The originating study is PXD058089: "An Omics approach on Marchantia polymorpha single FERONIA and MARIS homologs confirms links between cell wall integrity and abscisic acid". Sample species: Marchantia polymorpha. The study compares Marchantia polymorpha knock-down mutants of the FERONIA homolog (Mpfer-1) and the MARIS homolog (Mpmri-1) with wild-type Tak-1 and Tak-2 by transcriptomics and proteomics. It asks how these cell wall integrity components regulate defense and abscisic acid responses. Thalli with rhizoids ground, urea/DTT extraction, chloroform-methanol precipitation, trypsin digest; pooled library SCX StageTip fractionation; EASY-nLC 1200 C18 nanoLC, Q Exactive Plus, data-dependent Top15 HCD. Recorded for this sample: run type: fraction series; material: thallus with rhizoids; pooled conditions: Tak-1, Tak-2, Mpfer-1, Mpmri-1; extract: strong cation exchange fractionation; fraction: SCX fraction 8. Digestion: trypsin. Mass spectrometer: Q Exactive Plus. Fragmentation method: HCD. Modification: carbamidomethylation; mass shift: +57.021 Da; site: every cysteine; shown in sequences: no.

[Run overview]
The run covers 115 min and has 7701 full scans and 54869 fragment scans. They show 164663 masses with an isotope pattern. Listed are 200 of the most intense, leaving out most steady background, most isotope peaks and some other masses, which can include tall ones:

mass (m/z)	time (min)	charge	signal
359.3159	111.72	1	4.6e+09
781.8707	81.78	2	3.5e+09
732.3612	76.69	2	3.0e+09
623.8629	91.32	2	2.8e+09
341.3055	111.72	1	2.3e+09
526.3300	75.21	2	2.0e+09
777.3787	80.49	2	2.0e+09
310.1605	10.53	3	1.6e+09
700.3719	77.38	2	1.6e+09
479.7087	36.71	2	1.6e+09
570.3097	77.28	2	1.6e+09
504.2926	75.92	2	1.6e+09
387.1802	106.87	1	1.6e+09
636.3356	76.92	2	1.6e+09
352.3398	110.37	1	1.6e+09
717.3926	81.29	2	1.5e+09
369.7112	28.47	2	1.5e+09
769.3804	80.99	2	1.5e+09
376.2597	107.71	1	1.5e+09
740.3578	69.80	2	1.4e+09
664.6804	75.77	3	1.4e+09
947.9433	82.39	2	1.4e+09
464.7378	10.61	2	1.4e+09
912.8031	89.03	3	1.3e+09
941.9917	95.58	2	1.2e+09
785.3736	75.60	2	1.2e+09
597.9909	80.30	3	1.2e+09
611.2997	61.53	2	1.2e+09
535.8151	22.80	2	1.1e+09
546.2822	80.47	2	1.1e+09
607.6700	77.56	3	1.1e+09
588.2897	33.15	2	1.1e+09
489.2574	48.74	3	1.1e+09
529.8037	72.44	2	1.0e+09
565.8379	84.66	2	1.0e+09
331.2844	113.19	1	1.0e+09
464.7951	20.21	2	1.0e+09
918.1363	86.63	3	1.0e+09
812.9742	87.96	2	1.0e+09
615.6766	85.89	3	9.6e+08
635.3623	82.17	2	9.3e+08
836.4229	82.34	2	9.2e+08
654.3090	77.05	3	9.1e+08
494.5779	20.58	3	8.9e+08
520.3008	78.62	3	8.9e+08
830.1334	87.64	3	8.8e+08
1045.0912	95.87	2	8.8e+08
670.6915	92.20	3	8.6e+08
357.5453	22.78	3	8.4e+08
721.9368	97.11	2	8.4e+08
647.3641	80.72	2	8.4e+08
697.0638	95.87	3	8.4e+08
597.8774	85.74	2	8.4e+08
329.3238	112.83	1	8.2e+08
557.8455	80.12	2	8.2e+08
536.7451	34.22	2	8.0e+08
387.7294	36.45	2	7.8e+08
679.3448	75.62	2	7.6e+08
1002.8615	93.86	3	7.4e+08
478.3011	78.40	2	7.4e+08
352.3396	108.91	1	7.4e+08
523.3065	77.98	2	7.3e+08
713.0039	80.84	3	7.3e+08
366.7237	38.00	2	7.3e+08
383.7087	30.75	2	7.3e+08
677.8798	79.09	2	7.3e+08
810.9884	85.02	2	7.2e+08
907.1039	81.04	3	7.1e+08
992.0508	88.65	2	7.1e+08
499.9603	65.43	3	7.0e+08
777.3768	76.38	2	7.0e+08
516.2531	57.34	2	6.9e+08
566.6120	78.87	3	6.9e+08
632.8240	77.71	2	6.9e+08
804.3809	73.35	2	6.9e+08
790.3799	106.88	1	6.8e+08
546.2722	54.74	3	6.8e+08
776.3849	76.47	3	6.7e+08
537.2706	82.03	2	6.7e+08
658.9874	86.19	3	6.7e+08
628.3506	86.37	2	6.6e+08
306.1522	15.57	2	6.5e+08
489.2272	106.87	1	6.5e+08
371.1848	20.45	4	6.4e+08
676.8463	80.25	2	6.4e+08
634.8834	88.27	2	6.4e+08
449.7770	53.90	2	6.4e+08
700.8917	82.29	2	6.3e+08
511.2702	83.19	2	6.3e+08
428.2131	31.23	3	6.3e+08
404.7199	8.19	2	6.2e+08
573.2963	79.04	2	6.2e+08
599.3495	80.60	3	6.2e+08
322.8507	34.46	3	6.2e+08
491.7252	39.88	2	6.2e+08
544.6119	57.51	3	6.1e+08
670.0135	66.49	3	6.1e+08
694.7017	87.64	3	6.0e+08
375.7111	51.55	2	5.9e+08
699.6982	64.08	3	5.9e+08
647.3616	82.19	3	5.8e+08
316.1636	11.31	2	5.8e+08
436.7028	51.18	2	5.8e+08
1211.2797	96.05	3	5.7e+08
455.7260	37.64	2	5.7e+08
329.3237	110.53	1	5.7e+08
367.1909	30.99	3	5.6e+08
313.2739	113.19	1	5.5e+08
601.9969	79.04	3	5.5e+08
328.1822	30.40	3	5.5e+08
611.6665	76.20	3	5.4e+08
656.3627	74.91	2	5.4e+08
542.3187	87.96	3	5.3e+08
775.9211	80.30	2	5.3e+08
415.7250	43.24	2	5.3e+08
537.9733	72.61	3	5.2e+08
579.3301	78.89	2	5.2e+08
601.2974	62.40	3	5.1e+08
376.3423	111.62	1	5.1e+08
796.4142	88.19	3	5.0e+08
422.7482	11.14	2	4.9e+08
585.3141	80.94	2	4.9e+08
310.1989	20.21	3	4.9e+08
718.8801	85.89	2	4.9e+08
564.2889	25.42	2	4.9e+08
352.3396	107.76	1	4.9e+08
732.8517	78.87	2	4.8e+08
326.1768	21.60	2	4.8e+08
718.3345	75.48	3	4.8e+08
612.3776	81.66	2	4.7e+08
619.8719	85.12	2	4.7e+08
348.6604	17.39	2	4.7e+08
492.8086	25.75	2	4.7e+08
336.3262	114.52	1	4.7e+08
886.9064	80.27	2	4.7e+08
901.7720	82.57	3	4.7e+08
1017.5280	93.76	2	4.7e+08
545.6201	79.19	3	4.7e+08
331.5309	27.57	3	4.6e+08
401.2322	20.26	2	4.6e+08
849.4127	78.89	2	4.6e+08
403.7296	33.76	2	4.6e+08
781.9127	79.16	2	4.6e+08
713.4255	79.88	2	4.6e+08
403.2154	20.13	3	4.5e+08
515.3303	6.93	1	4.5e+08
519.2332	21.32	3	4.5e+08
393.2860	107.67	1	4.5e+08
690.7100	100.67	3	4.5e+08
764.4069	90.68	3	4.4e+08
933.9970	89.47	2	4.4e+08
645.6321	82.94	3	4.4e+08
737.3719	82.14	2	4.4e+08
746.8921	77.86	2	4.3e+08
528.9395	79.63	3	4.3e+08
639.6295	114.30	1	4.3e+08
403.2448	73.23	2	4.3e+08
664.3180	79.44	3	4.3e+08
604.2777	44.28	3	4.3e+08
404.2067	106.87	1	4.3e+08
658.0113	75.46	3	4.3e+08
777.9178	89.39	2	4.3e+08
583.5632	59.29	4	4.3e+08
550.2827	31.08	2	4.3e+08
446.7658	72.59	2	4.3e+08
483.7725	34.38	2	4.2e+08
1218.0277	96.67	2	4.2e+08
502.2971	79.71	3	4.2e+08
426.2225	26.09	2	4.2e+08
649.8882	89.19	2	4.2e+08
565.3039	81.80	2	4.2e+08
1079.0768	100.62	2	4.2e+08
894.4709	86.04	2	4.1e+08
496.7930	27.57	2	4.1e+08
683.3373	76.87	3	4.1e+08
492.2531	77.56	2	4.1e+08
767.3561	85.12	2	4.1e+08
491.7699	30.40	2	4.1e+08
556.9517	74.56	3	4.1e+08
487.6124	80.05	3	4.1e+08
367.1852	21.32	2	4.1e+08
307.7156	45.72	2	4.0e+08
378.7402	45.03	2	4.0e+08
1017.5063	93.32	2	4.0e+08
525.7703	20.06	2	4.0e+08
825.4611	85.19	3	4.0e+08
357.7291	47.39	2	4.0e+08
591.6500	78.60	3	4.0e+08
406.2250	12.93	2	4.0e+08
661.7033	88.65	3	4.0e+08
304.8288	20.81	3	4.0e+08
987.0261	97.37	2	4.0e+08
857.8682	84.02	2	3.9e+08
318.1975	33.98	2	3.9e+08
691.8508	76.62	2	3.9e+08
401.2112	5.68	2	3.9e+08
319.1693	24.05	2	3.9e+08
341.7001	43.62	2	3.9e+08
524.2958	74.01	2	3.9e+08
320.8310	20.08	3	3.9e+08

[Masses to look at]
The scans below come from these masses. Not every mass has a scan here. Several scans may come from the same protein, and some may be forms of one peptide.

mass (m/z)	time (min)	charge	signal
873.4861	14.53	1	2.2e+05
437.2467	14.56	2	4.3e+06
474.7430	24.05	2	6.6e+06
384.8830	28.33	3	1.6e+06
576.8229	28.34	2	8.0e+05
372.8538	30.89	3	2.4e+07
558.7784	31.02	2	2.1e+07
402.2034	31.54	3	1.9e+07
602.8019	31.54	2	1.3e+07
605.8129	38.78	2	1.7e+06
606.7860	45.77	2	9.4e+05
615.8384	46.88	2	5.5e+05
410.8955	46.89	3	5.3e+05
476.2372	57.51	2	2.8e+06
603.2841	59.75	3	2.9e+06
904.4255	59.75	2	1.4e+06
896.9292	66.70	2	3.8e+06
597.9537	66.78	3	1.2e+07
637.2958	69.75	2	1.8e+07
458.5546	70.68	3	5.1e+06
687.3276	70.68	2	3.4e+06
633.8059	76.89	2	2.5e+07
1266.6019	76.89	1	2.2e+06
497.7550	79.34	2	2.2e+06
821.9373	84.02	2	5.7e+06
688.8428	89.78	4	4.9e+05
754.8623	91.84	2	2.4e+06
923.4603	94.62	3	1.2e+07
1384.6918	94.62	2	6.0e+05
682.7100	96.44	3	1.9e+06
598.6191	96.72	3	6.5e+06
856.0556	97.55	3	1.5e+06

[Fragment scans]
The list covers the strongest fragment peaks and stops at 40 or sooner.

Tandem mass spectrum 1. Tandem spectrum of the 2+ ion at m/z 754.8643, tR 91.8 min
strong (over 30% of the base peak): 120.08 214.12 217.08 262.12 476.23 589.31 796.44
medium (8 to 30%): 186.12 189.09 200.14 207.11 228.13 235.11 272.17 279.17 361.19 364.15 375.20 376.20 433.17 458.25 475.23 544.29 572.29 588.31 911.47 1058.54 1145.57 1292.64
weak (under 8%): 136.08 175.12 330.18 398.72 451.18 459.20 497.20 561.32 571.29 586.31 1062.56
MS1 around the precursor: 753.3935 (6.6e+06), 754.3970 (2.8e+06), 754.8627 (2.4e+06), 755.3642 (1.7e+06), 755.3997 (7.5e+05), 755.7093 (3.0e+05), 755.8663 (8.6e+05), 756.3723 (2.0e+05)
Fragment ions: y1 = 175.12; y2 = 272.17; y3 = 458.25; y4 = 586.31; y6 = 796.44; y6 2+ = 398.72; y7 = 911.47; y8 = 1058.54; y9 = 1145.57; y10 = 1292.64; b2 = 217.08; b3 = 364.15; b4 = 451.18; b4-H2O = 433.17; a2 = 189.09; int FS-CO = 207.11; int FS = 235.11; int FSFD = 497.20; imm(F) = 120.08
Peptide: SEFSFDPLQWPR
Posterior probability: 0.99

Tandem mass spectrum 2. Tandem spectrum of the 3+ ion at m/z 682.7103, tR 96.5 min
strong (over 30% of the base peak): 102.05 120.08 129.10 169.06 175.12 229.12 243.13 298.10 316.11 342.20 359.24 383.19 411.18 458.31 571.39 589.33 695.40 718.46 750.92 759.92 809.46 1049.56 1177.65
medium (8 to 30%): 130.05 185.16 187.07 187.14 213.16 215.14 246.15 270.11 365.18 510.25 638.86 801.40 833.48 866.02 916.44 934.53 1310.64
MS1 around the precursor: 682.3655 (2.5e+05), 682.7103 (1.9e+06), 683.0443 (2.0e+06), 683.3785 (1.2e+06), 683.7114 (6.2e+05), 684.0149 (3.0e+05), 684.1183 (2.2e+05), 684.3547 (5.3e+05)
Fragment ions: y1 = 175.12; y2 = 246.15; y3 = 359.24; y4 = 458.31; y5 = 571.39; y6 = 718.46; y7 = 833.48; y8 = 934.53; y9 = 1049.56; y10 = 1177.65; y10 2+ = 589.33; y11 2+ = 638.86; y12 2+ = 695.40; y13 2+ = 759.92; y14 2+ = 809.46; b2 = 187.07; b3 = 316.11; y13-H2O 2+ = 750.92; b2-H2O = 169.06; b3-H2O = 298.10; b4-H2O = 411.18; b5-H2O = 510.25; b12-H2O = 1310.64; a1 = 102.05; int IV-CO = 185.16; int IV = 213.16; int EI-CO = 215.14; int VE = 229.12; int EI = 243.13; int EIV = 342.20; imm(F) = 120.08
Peptide: EGEIVELVKDTDFLVLAR
Posterior probability: 0.99

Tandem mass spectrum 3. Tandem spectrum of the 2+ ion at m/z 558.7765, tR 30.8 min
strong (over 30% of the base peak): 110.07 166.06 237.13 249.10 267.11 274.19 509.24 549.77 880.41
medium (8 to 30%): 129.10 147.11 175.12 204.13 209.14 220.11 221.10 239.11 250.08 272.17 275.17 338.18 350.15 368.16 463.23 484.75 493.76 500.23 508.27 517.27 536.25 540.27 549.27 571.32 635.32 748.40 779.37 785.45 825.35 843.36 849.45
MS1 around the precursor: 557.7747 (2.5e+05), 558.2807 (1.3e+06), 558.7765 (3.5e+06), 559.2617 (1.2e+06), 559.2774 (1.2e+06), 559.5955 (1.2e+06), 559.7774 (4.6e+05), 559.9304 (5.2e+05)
Fragment ions: y1 = 175.12; y2 = 274.19; y6 = 779.37; y7 = 880.41; y8 2+ = 509.24; b2 = 237.13; b3 = 338.18; b7 = 843.36; y8-H2O 2+ = 500.23; b7-H2O = 825.35; a2 = 209.14; prec-H2O 2+ = 549.77; int HT-H2O = 221.10; int HT = 239.11; imm(H) = 110.07
Peptide: VHTENFDVR
Posterior probability: 0.99
Likely also present: EHTLVNM(ox)AGK, charge 2, m/z 558.28; its peaks: y1 = 147.11; y2 = 204.13; b2 = 267.11; b3 = 368.16; y5 = 536.25; y6 = 635.32; y7 = 748.40; y8 = 849.45

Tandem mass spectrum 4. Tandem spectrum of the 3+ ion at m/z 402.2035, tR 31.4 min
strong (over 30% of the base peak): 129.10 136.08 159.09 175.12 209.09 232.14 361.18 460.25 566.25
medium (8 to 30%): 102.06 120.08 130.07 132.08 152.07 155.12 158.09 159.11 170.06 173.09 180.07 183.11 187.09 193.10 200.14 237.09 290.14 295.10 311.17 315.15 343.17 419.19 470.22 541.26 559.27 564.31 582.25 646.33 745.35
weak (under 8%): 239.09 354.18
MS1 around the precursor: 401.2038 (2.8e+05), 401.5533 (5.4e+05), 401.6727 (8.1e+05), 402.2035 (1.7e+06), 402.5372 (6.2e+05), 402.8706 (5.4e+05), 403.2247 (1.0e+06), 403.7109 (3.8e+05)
Fragment ions: y1 = 175.12; y2 = 232.14; y3 = 361.18; y4 = 460.25; y5 = 646.33; b5 = 559.27; b6 = 745.35; y1-NH3 = 158.09; y3-H2O = 343.17; y5-NH3 2+ = 315.15; b4-H2O = 470.22; b5-H2O = 541.26; int TA = 173.09; imm(E) = 102.06; imm(W) = 159.09
Peptide: KEETAWVEGR
Posterior probability: 0.99

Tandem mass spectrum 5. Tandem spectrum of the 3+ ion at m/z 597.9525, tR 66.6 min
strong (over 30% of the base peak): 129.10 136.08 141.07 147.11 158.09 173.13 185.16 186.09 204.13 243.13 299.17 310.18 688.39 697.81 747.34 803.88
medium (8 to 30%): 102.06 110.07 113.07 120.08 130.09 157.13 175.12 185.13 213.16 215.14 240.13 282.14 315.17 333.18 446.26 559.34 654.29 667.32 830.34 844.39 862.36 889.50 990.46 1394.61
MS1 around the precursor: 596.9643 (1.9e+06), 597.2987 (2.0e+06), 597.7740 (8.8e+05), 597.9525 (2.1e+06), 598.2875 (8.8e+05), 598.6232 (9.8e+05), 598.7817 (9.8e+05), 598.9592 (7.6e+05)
Fragment ions: y1 = 147.11; y2 = 310.18; y6 = 862.36; y7 = 990.46; y10 2+ = 654.29; y11 = 1394.61; y11 2+ = 697.81; y12 2+ = 747.34; y13 2+ = 803.88; b2 = 186.09; b3 = 299.17; y1-H2O = 129.10; y1-NH3 = 130.09; b3-NH3 = 282.14; a2 = 158.09; int AL-CO = 157.13; int AL = 185.13; int LV-CO = 185.16; int LV = 213.16; imm(E) = 102.06; imm(Y) = 136.08
Peptide: NALVSSTEKYEEMYK
Posterior probability: 0.99
Likely also present: M(ox)SHVSTGGGASLELLEGK, charge 3, m/z 596.96; its peaks: y2 = 204.13; y3 = 333.18; y4 = 446.26; y5 = 559.34; y6 = 688.39; b9 = 830.34

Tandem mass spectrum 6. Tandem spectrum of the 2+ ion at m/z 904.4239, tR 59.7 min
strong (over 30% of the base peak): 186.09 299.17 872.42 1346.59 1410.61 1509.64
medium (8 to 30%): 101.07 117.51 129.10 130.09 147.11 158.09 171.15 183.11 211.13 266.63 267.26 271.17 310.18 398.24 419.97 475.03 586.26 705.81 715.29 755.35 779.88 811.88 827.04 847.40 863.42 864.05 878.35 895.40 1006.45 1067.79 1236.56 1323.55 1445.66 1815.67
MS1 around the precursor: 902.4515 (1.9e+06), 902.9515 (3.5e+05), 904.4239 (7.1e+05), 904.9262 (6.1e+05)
Compared with scan 5, this peptide measures about 16.00 Da heavier. Shared peaks include that scan's b2, b3, y1 and y2. Shifted by that mass, divided by the ion's charge: that scan's y6 to 878.35, y7 to 1006.45, y11 to 1410.61, y11 2+ to 705.81, y12 2+ to 755.35.
Fragment ions: y1 = 147.11; y2 = 310.18; y4 = 586.26; y5 = 715.29; y6 = 878.35; y7 = 1006.45; y9 = 1236.56; y11 = 1410.61; y11 2+ = 705.81; y12 2+ = 755.35; y13 2+ = 811.88; y14 2+ = 847.40; b2 = 186.09; b3 = 299.17; b4 = 398.24; y1-H2O = 129.10; y1-NH3 = 130.09; y13-CH4SO 2+ = 779.88; a2 = 158.09; a3 = 271.17; prec-CH4SO 2+ = 872.42
Peptide: NALVSSTEKYEEM(ox)YK
Posterior probability: 0.99

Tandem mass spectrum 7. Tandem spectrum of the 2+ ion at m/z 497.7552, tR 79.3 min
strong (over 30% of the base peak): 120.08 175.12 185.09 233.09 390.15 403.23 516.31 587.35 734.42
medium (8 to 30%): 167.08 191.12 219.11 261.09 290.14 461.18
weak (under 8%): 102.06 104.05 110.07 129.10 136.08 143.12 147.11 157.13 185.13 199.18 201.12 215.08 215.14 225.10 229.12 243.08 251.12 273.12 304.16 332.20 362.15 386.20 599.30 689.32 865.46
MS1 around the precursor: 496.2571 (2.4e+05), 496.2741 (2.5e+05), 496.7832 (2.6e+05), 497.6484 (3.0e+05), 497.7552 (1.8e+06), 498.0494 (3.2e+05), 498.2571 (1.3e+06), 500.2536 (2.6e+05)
Fragment ions: y1 = 175.12; y2 = 290.14; y3 = 403.23; y4 = 516.31; y5 = 587.35; y6 = 734.42; y7 = 865.46; b2 = 261.09; y2-NH3 = 273.12; y3-NH3 = 386.20; b2-H2O = 243.08; b3-H2O = 390.15; b4-H2O = 461.18; a1 = 102.06; a2 = 233.09; int AI-CO = 157.13; int AI = 185.13; int FA-CO = 191.12; int LD-CO = 201.12; int FA = 219.11; int LD = 229.12; int FAI = 332.20; imm(M) = 104.05; imm(F) = 120.08
Peptide: EMFAILDR
Posterior probability: 0.99

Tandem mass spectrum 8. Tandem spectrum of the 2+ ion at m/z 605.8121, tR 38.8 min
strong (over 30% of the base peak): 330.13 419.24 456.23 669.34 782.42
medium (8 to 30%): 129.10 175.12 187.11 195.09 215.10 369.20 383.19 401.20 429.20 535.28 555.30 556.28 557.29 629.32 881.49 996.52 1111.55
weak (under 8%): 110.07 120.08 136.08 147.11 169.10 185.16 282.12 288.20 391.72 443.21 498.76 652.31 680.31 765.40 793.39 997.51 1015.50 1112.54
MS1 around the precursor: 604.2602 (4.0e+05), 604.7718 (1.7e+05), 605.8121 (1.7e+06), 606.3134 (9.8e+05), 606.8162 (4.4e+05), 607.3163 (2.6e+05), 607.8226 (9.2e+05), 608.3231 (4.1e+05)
Fragment ions: y1 = 175.12; y3 = 369.20; y4 = 456.23; y5 = 555.30; y6 = 669.34; y7 = 782.42; y7 2+ = 391.72; y8 = 881.49; y9 = 996.52; y9 2+ = 498.76; y10 = 1111.55; y10 2+ = 556.28; b2 = 215.10; b3 = 330.13; b4 = 429.20; y6-NH3 = 652.31; y7-NH3 = 765.40; a2 = 187.11; a4 = 401.20; int GH = 195.09; int SGH = 282.12; int DDVI = 443.21; imm(H) = 110.07
Peptide: VDDVINVSGHR
Posterior probability: 0.75
Other possibilities: VDDVLNVSGHR, probability 0.20
The sequence fits with Ile and with Leu.

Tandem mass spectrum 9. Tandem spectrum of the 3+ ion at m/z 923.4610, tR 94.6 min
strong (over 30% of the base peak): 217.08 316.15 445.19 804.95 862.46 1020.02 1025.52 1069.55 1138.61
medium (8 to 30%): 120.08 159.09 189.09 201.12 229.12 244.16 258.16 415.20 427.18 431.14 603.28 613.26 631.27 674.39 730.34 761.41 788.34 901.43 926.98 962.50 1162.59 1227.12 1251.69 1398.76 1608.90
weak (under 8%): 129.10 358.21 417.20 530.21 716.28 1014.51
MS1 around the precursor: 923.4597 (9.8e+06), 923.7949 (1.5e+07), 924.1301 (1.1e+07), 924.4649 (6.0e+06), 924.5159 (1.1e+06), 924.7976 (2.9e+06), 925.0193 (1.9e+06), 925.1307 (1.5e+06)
Fragment ions: y2 = 244.16; y7 = 674.39; y8 = 761.41; y9 = 862.46; y10 = 1025.52; y11 = 1138.61; y12 = 1251.69; y13 = 1398.76; y15 = 1608.90; y15 2+ = 804.95; y17 2+ = 926.98; y18 2+ = 962.50; y19 2+ = 1020.02; y20 2+ = 1069.55; y21 2+ = 1162.59; y22 2+ = 1227.12; b2 = 217.08; b3 = 316.15; b4 = 445.19; b5 = 631.27; b6 = 730.34; y1-H2O = 129.10; b4-H2O = 427.18; b5-H2O = 613.26; a2 = 189.09; a4 = 417.20; a5 = 603.28; int EV-CO = 201.12; int EV = 229.12; int VEW = 415.20; int DAED = 431.14; imm(F) = 120.08; imm(W) = 159.09
Peptide: SEVEWVDAEDPLFLLYTSGSTGKPK
Posterior probability: 0.99

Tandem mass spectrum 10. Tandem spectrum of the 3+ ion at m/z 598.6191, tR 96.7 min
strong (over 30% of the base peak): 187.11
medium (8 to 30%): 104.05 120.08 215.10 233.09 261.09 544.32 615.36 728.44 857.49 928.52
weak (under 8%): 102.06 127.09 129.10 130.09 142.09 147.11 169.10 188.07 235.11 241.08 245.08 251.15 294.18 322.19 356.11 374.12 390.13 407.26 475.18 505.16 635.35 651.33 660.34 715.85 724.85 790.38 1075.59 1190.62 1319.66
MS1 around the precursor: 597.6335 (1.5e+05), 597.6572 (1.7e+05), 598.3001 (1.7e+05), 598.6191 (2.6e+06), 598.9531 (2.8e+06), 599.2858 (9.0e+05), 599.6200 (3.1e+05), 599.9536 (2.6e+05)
Fragment ions: y1 = 147.11; y2 = 294.18; y3 = 407.26; y4 = 544.32; y5 = 615.36; y6 = 728.44; y7 = 857.49; y8 = 928.52; y9 = 1075.59; y10 = 1190.62; y11 = 1319.66; y11 2+ = 660.34; y12 2+ = 724.85; y13 2+ = 790.38; b2 = 215.10; b4 = 475.18; y1-H2O = 129.10; y1-NH3 = 130.09; y11-H2O 2+ = 651.33; y12-H2O 2+ = 715.85; a2 = 187.11; int ME-CO = 233.09; int ED = 245.08; int HI = 251.15; int ME = 261.09; int IAH = 322.19; int EED-H2O = 356.11; int EED = 374.12; int MEE = 390.13; int MEED = 505.16; imm(E) = 102.06; imm(M) = 104.05; imm(F) = 120.08
Peptide: DVMEEDFAEIAHIFK
Posterior probability: 0.99

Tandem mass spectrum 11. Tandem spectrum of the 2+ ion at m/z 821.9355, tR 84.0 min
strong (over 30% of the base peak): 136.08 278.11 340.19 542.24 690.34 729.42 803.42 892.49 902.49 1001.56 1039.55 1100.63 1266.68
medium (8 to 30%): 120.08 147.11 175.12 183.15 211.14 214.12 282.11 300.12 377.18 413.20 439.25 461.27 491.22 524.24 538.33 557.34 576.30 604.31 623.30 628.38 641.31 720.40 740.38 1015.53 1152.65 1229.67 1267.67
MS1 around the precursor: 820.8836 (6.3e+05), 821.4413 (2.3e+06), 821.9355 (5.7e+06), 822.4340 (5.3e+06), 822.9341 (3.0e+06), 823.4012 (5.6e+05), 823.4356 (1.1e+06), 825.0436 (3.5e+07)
Fragment ions: y1 = 175.12; y5 = 557.34; y6 = 628.38; y7 = 729.42; y8 = 892.49; y9 = 1039.55; y10 = 1152.65; y11 = 1266.68; b2 = 278.11; b3 = 377.18; b4 = 491.22; b5 = 604.31; imm(F) = 120.08; imm(Y) = 136.08
Peptide: YNVNIFYTAPTAIR
Posterior probability: 0.99
Likely also present: DSPLEVVVINDTGGVK, charge 2, m/z 821.44; its peaks: y1 = 147.11; b3 = 300.12; b4 = 413.20; y5 = 461.27; b5 = 542.24; b6 = 641.31; y7 = 690.34; b7 = 740.38; y8 = 803.42; y9 = 902.49; y10 = 1001.56; y11 = 1100.63; y12 = 1229.67

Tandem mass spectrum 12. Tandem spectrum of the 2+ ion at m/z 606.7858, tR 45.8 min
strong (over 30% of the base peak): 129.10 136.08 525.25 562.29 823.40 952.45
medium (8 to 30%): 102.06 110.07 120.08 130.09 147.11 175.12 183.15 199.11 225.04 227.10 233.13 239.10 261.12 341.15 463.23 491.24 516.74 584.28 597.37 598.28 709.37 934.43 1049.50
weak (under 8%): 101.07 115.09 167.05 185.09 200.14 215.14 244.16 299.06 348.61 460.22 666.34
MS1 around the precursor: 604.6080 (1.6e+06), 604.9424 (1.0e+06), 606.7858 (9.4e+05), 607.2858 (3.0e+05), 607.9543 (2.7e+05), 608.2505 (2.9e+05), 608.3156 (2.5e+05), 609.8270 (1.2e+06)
Fragment ions: y1 = 175.12; y4 = 463.23; y5 = 562.29; y6 = 709.37; y7 = 823.40; y8 = 952.45; y9 = 1049.50; y9 2+ = 525.25; b2 = 261.12; y8-H2O = 934.43; y9-NH3 2+ = 516.74; a2 = 233.13; int PE-CO = 199.11; int PE = 227.10; int PEN = 341.15; imm(E) = 102.06; imm(F) = 120.08; imm(Y) = 136.08
Peptide: YPENFVNSSR
Posterior probability: 0.99

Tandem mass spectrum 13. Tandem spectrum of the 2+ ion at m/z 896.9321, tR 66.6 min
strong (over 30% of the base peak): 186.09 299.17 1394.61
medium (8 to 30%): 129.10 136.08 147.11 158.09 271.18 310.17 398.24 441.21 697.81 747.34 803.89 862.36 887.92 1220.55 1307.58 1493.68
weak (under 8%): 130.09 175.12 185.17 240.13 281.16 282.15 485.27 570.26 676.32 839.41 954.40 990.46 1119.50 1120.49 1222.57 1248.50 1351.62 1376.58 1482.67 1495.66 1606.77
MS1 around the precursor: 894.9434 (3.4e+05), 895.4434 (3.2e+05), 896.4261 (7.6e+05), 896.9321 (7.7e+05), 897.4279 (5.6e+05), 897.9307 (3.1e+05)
Fragment ions: y1 = 147.11; y2 = 310.17; y3 = 441.21; y4 = 570.26; y6 = 862.36; y7 = 990.46; y8 = 1119.50; y9 = 1220.55; y10 = 1307.58; y11 = 1394.61; y11 2+ = 697.81; y12 = 1493.68; y12 2+ = 747.34; y13 = 1606.77; y13 2+ = 803.89; y14 2+ = 839.41; b2 = 186.09; b3 = 299.17; b4 = 398.24; b5 = 485.27; b12 = 1351.62; b12 2+ = 676.32; b13 = 1482.67; y1-H2O = 129.10; y1-NH3 = 130.09; y11-H2O = 1376.58; b3-H2O = 281.16; b3-NH3 = 282.15; a2 = 158.09; a3 = 271.18; prec-NH3 2+ = 887.92; imm(Y) = 136.08
Peptide: NALVSSTEKYEEMYK with an M+1 precursor
Posterior probability: 0.99

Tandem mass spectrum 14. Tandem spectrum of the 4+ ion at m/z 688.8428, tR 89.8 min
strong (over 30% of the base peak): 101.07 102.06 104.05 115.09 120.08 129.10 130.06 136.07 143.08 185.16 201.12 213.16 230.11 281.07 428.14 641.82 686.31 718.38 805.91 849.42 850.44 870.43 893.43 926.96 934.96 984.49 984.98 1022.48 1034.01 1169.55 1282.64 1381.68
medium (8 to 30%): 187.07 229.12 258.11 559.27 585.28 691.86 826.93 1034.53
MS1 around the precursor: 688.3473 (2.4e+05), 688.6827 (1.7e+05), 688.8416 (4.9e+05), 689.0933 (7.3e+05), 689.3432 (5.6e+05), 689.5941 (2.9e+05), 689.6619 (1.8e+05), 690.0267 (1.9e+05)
Fragment ions: y7 = 893.43; y8 = 1022.48; y9 = 1169.55; y9 2+ = 585.28; y10 = 1282.64; y10 2+ = 641.82; y11 = 1381.68; y13 2+ = 805.91; y14 2+ = 870.43; y15 2+ = 934.96; y16 2+ = 984.49; y17 2+ = 1034.01; b2 = 143.08; b8 = 686.31; y1-H2O = 129.10; a2 = 115.09; int VL-CO = 185.16; int GE = 187.07; int VE-CO = 201.12; int VL = 213.16; int VE = 229.12; int TQ = 230.11; int EQ = 258.11; imm(Q) = 101.07; imm(E) = 102.06; imm(F) = 120.08
Peptide: AAASAGEQVVEETQVLFEANEEFRK
Posterior probability: 0.90

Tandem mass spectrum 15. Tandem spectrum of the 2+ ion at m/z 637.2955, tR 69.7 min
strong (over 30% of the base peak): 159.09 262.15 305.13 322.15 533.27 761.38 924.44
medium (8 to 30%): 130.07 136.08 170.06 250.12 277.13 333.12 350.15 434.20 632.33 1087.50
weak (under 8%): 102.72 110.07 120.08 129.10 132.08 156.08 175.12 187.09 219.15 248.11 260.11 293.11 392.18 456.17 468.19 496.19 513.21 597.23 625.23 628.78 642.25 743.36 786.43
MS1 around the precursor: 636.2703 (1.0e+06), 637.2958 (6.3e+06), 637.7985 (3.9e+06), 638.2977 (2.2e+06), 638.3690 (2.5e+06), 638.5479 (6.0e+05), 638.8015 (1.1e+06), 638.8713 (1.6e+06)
Fragment ions: y1 = 175.12; y2 = 262.15; y4 = 434.20; y5 = 533.27; y6 = 632.33; y7 = 761.38; y8 = 924.44; y9 = 1087.50; b2 = 350.15; b3 = 513.21; b4 = 642.25; y7-H2O = 743.36; a2 = 322.15; prec-NH3 2+ = 628.78; int YE = 293.11; int YEV = 392.18; imm(Y) = 136.08; imm(W) = 159.09
Peptide: WYYEVVGDSR
Posterior probability: 0.99

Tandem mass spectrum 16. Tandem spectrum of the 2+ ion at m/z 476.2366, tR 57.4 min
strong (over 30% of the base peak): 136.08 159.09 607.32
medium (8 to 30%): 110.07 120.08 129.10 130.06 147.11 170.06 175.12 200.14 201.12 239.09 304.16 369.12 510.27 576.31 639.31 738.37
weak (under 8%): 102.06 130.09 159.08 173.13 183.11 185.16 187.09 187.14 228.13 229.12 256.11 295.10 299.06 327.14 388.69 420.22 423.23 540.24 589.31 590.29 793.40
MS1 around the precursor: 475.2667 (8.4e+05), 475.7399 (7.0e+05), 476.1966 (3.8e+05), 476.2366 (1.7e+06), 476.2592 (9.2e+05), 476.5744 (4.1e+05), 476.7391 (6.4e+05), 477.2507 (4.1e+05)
Fragment ions: y1 = 175.12; y3 = 423.23; y4 = 510.27; y5 = 607.32; y5 2+ = 304.16; y6 = 793.40; b2 = 159.08; y5-H2O = 589.31; y5-NH3 = 590.29; y6-NH3 2+ = 388.69; b3-H2O = 327.14; imm(F) = 120.08; imm(W) = 159.09
Peptide: ASWPSTFR
Posterior probability: 0.90

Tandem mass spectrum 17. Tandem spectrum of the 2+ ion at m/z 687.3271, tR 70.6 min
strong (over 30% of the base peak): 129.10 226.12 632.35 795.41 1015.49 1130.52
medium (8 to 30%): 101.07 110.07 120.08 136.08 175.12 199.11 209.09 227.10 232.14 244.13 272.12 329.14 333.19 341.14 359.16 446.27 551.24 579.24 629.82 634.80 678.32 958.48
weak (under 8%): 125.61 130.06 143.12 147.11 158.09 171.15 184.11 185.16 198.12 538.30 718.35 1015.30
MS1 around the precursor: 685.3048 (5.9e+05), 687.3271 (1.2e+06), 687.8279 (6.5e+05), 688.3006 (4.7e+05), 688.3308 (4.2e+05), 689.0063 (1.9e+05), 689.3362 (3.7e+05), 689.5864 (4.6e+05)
Fragment ions: y1 = 175.12; y2 = 232.14; y3 = 333.19; y4 = 446.27; y5 = 632.35; y6 = 795.41; y7 = 958.48; y8 = 1015.49; y9 = 1130.52; y10 2+ = 629.82; b2 = 244.13; b3 = 359.16; b5 = 579.24; y1-NH3 = 158.09; b2-H2O = 226.12; b2-NH3 = 227.10; b3-H2O = 341.14; a5 = 551.24; prec-H2O 2+ = 678.32; imm(Y) = 136.08
Peptide: DKDGYYWLTGR
Posterior probability: 0.99

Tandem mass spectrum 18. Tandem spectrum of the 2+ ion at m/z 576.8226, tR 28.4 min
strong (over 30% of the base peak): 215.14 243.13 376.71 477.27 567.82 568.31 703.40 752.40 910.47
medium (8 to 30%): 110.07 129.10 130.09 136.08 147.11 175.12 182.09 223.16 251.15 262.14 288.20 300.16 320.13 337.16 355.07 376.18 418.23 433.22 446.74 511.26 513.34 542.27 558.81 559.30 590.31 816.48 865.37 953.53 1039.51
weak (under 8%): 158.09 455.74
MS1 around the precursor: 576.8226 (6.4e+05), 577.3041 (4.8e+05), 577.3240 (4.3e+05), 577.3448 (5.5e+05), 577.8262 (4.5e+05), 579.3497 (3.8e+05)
Fragment ions: y1 = 147.11; y2 = 262.14; y4 = 418.23; y6 = 590.31; y7 = 703.40; y8 = 816.48; y9 = 953.53; y9 2+ = 477.27; b3 = 337.16; y1-H2O = 129.10; y1-NH3 = 130.09; b2-H2O = 182.09; b3-NH3 = 320.13; b4-NH3 = 433.22; prec-H2O 2+ = 567.82; prec-NH3 2+ = 568.31; int HI-CO = 223.16; int HI = 251.15; imm(H) = 110.07
Peptide: QAHIIATGVDK
Posterior probability: 0.99
Likely also present: LEGTPLTHER, charge 2, m/z 576.80; its peaks: y1 = 175.12; b2 = 243.13; b3 = 300.16; y4 = 542.27; y6 = 752.40; y8 = 910.47; y9 = 1039.51

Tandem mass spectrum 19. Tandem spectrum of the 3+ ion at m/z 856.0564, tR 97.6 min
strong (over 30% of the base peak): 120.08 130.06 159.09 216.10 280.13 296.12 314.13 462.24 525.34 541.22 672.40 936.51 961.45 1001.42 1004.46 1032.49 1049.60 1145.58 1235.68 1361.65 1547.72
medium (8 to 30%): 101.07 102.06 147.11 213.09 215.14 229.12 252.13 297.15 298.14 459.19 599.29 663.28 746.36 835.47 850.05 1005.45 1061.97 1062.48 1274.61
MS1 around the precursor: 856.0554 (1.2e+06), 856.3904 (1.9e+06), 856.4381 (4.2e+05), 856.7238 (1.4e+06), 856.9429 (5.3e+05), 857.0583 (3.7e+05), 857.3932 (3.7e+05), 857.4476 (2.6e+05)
Fragment ions: y1 = 147.11; y3 = 462.24; y4 = 599.29; y5 = 746.36; y7 = 961.45; y8 = 1032.49; y9 = 1145.58; y10 = 1274.61; y11 = 1361.65; y12 = 1547.72; y16 2+ = 1004.46; y17 2+ = 1061.97; b2 = 216.10; b3-H2O = 297.15; b3-NH3 = 298.14; b5-H2O = 541.22; b9-H2O = 1001.42; a1 = 101.07; prec-H2O 3+ = 850.05; int VE = 229.12; imm(E) = 102.06; imm(F) = 120.08; imm(W) = 159.09
Peptide: QSVEDPDTFWSEIASQFHWEK
Posterior probability: 0.99
Likely also present: DPTYWLTYFPPLAK, charge 2, m/z 856.44; its peaks: b2 = 213.09; b3 = 314.13; y5 = 525.34; b5 = 663.28; y6 = 672.40; y7 = 835.47; y8 = 936.51; y9 = 1049.60; y10 = 1235.68

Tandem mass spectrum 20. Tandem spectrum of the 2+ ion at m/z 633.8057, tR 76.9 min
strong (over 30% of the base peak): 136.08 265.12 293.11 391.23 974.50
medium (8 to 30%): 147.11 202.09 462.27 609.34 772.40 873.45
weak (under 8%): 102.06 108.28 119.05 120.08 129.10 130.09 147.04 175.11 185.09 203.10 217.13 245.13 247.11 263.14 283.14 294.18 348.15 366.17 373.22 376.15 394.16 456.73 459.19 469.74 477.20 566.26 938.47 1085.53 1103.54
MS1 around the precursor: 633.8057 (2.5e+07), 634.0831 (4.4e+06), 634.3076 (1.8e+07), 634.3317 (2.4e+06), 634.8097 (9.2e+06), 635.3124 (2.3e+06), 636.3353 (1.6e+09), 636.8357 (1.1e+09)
Fragment ions: y1 = 147.11; y2 = 294.18; y3 = 391.23; y4 = 462.27; y5 = 609.34; y6 = 772.40; y7 = 873.45; y8 = 974.50; y9 = 1103.54; b2 = 293.11; b3 = 394.16; y1-H2O = 129.10; y1-NH3 = 130.09; y3-H2O = 373.22; y9-H2O = 1085.53; b3-H2O = 376.15; b4-H2O = 477.20; a2 = 265.12; a3 = 366.17; int TT-CO = 175.11; int TT-H2O = 185.09; int TT = 203.10; int PF-CO = 217.13; int PF = 245.13; imm(E) = 102.06; imm(F) = 120.08; imm(Y) = 136.08
Peptide: YETTYFAPFK
Posterior probability: 0.99

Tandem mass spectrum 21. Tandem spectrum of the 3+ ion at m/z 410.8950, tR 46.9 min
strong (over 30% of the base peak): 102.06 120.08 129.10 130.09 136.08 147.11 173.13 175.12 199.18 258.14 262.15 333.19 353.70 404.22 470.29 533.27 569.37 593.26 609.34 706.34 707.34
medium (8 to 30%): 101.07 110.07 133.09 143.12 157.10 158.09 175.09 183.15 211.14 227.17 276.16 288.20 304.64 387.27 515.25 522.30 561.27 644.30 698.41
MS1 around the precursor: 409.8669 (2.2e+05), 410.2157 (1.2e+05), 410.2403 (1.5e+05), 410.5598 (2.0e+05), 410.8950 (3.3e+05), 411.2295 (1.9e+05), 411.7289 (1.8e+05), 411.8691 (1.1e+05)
Fragment ions: y1 = 175.12; y2 = 262.15; y3 = 333.19; y4 = 404.22; y5 = 533.27; b4 = 470.29; b5 = 569.37; b6 = 698.41; y1-NH3 = 158.09; y5-H2O = 515.25; y6-H2O = 644.30; imm(E) = 102.06
Peptide: KLLDVEEAASR
Posterior probability: 0.99

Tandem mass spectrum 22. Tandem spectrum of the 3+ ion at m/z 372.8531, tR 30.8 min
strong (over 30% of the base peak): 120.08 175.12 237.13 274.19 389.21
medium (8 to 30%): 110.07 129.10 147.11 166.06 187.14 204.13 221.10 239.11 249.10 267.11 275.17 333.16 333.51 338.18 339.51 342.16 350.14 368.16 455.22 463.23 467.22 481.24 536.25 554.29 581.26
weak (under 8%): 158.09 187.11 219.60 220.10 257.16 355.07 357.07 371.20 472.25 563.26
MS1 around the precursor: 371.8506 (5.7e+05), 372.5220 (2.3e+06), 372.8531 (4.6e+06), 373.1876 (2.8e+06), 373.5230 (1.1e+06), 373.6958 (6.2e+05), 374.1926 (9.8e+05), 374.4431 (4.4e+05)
The same neutral mass as scan 3, at another charge and at about the same time. Recurring here: that scan's b2, b3, y1 and y2.
Fragment ions: y1 = 175.12; y2 = 274.19; y3 = 389.21; b2 = 237.13; b3 = 338.18; b4 = 467.22; b5 = 581.26; y1-NH3 = 158.09; y2-NH3 = 257.16; y3-H2O = 371.20; b5-H2O = 563.26; int HT-H2O = 221.10; int HT = 239.11; int HTE-H2O = 350.14; int HTE = 368.16; imm(H) = 110.07; imm(F) = 120.08
Peptide: VHTENFDVR
Posterior probability: 0.99

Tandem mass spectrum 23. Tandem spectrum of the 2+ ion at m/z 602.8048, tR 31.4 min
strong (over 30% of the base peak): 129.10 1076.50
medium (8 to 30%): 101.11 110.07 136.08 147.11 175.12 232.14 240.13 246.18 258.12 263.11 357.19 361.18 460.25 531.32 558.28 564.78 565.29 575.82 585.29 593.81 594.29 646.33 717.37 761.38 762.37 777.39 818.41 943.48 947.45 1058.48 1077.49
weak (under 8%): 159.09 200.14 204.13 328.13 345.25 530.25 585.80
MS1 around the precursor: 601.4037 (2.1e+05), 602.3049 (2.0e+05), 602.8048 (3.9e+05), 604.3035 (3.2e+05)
Same neutral mass as scan 4, in a different charge state and at about the same time. The peaks in common include scan 4's y1, y2, y3, y4 and y5.
Fragment ions: y1 = 175.12; y2 = 232.14; y3 = 361.18; y4 = 460.25; y5 = 646.33; y6 = 717.37; y7 = 818.41; y8 = 947.45; y9 = 1076.50; y9-H2O = 1058.48; b2-H2O = 240.13; a1 = 101.11; prec-NH3 2+ = 594.29; int AW = 258.12; int AWV = 357.19; imm(W) = 159.09
Peptide: KEETAWVEGR
Posterior probability: 0.90

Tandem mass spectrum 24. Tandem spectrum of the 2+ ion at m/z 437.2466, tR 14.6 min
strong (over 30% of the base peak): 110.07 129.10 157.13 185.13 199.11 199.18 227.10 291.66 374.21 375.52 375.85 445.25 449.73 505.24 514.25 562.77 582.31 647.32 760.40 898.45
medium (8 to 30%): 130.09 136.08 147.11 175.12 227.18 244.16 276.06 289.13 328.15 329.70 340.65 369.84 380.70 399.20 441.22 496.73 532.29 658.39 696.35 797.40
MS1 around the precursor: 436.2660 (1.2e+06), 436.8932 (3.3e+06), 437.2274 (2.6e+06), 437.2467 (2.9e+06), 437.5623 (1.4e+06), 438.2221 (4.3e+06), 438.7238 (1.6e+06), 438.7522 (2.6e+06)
Fragment ions: y1 = 147.11; y2 = 244.16; y4 = 532.29; y5 = 647.32; y6 = 760.40; y6 2+ = 380.70; b2 = 227.18; y1-H2O = 129.10; y1-NH3 = 130.09; a2 = 199.18
Peptide: ILDCKPK
Posterior probability: 0.98
Likely also present: LAPETTNHAQAR, charge 3, m/z 436.89; its peaks: y1 = 175.12; b2 = 185.13; y3 = 374.21; y4 = 445.25; y5 = 582.31; y6 = 696.35; y7 = 797.40; y8 = 898.45

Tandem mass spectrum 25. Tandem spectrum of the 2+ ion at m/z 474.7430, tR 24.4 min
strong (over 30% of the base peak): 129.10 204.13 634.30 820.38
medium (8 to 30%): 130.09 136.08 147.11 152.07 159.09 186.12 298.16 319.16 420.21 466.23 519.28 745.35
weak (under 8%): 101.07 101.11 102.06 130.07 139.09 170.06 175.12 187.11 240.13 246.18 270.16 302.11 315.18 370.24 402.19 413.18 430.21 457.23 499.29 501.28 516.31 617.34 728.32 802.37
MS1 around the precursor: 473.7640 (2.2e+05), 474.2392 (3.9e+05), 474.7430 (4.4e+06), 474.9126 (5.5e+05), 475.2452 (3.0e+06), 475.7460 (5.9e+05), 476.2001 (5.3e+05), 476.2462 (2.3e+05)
Fragment ions: y1 = 147.11; y2 = 204.13; y3 = 319.16; y4 = 420.21; y5 = 519.28; y6 = 634.30; y7 = 820.38; b2 = 315.18; b3 = 430.21; b6 = 745.35; b7 = 802.37; y1-H2O = 129.10; y1-NH3 = 130.09; y2-H2O = 186.12; y2-NH3 = 187.11; y4-H2O = 402.19; b2-NH3 = 298.16; b3-NH3 = 413.18; b6-NH3 = 728.32; a1 = 101.11; prec-NH3 2+ = 466.23; int WD = 302.11; imm(W) = 159.09
Peptide: KWDVTDGK
Posterior probability: 0.99

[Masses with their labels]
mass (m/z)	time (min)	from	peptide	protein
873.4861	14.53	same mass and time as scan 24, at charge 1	ILDCKPK	acetate--CoA ligase (A0A176WHU6)
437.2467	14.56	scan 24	ILDCKPK	acetate--CoA ligase (A0A176WHU6)
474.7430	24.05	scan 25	KWDVTDGK	acetate--CoA ligase (A0A176WHU6)
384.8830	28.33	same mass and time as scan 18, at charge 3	QAHIIATGVDK	R3H domain-containing protein (A0AAF6BZI6)
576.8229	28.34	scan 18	QAHIIATGVDK	R3H domain-containing protein (A0AAF6BZI6)
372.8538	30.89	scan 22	VHTENFDVR	acetate--CoA ligase (A0A176WHU6)
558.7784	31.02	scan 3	VHTENFDVR	acetate--CoA ligase (A0A176WHU6)
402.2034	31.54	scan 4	KEETAWVEGR	acetate--CoA ligase (A0A176WHU6)
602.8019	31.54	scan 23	KEETAWVEGR	acetate--CoA ligase (A0A176WHU6)
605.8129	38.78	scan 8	VDDVINVSGHR (I or L uncertain)	acetate--CoA ligase (A0A176WHU6)
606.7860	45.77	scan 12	YPENFVNSSR	R3H domain-containing protein (A0AAF6BZI6)
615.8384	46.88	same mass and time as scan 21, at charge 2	KLLDVEEAASR	R3H domain-containing protein (A0AAF6BZI6)
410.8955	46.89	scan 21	KLLDVEEAASR	R3H domain-containing protein (A0AAF6BZI6)
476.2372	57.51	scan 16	ASWPSTFR	acetate--CoA ligase (A0A176WHU6)
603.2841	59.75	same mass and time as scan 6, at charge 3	NALVSSTEKYEEM(ox)YK	acetate--CoA ligase (A0A176WHU6)
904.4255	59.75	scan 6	NALVSSTEKYEEM(ox)YK	acetate--CoA ligase (A0A176WHU6)
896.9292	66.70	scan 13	NALVSSTEKYEEMYK with an M+1 precursor	acetate--CoA ligase (A0A176WHU6)
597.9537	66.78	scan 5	NALVSSTEKYEEMYK	acetate--CoA ligase (A0A176WHU6)
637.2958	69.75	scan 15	WYYEVVGDSR	acetate--CoA ligase (A0A176WHU6)
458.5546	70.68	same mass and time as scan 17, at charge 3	DKDGYYWLTGR	acetate--CoA ligase (A0A176WHU6)
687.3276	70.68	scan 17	DKDGYYWLTGR	acetate--CoA ligase (A0A176WHU6)
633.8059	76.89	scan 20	YETTYFAPFK	acetate--CoA ligase (A0A176WHU6)
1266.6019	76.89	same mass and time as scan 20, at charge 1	YETTYFAPFK	acetate--CoA ligase (A0A176WHU6)
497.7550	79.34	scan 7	EMFAILDR	R3H domain-containing protein (A0AAF6BZI6)
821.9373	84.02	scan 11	YNVNIFYTAPTAIR	acetate--CoA ligase (A0A176WHU6)
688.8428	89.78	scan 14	AAASAGEQVVEETQVLFEANEEFRK	acetate--CoA ligase (A0A176WHU6)
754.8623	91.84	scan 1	SEFSFDPLQWPR	ACT domain-containing protein (A0AAF6BGQ3)
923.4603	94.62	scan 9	SEVEWVDAEDPLFLLYTSGSTGKPK	acetate--CoA ligase (A0A176WHU6)
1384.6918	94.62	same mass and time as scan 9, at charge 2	SEVEWVDAEDPLFLLYTSGSTGKPK	acetate--CoA ligase (A0A176WHU6)
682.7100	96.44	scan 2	EGEIVELVKDTDFLVLAR	ACT domain-containing protein (A0AAF6BGQ3)
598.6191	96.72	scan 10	DVMEEDFAEIAHIFK	ACT domain-containing protein (A0AAF6BGQ3)
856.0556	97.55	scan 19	QSVEDPDTFWSEIASQFHWEK	acetate--CoA ligase (A0A176WHU6)

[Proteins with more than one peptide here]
- Scans 1, 2 and 10: 3 peptides of ACT domain-containing protein (Mp_5g09820, A0AAF6BGQ3). These scans cover residues 106-132 and 214-231 of its 345 residues.
- Scans 3, 4, 5, 6, 8, 9, 11, 13, 14, 15, 16, 17, 19, 20, 22, 23, 24 and 25: 14 peptides of acetate--CoA ligase (AXG93_1793s1250, A0A176WHU6). These scans cover residues 166-243, 358-364, 413-422, 437-461, 538-551, 586-595, 657-664, 673-682 and 694-715 of its 836 residues.
- Scans 7, 12, 18 and 21: 4 peptides of R3H domain-containing protein (Mp_7g14380, A0AAF6BZI6). These scans cover residues 194-204, 611-620, 689-699 and 756-763 of its 949 residues.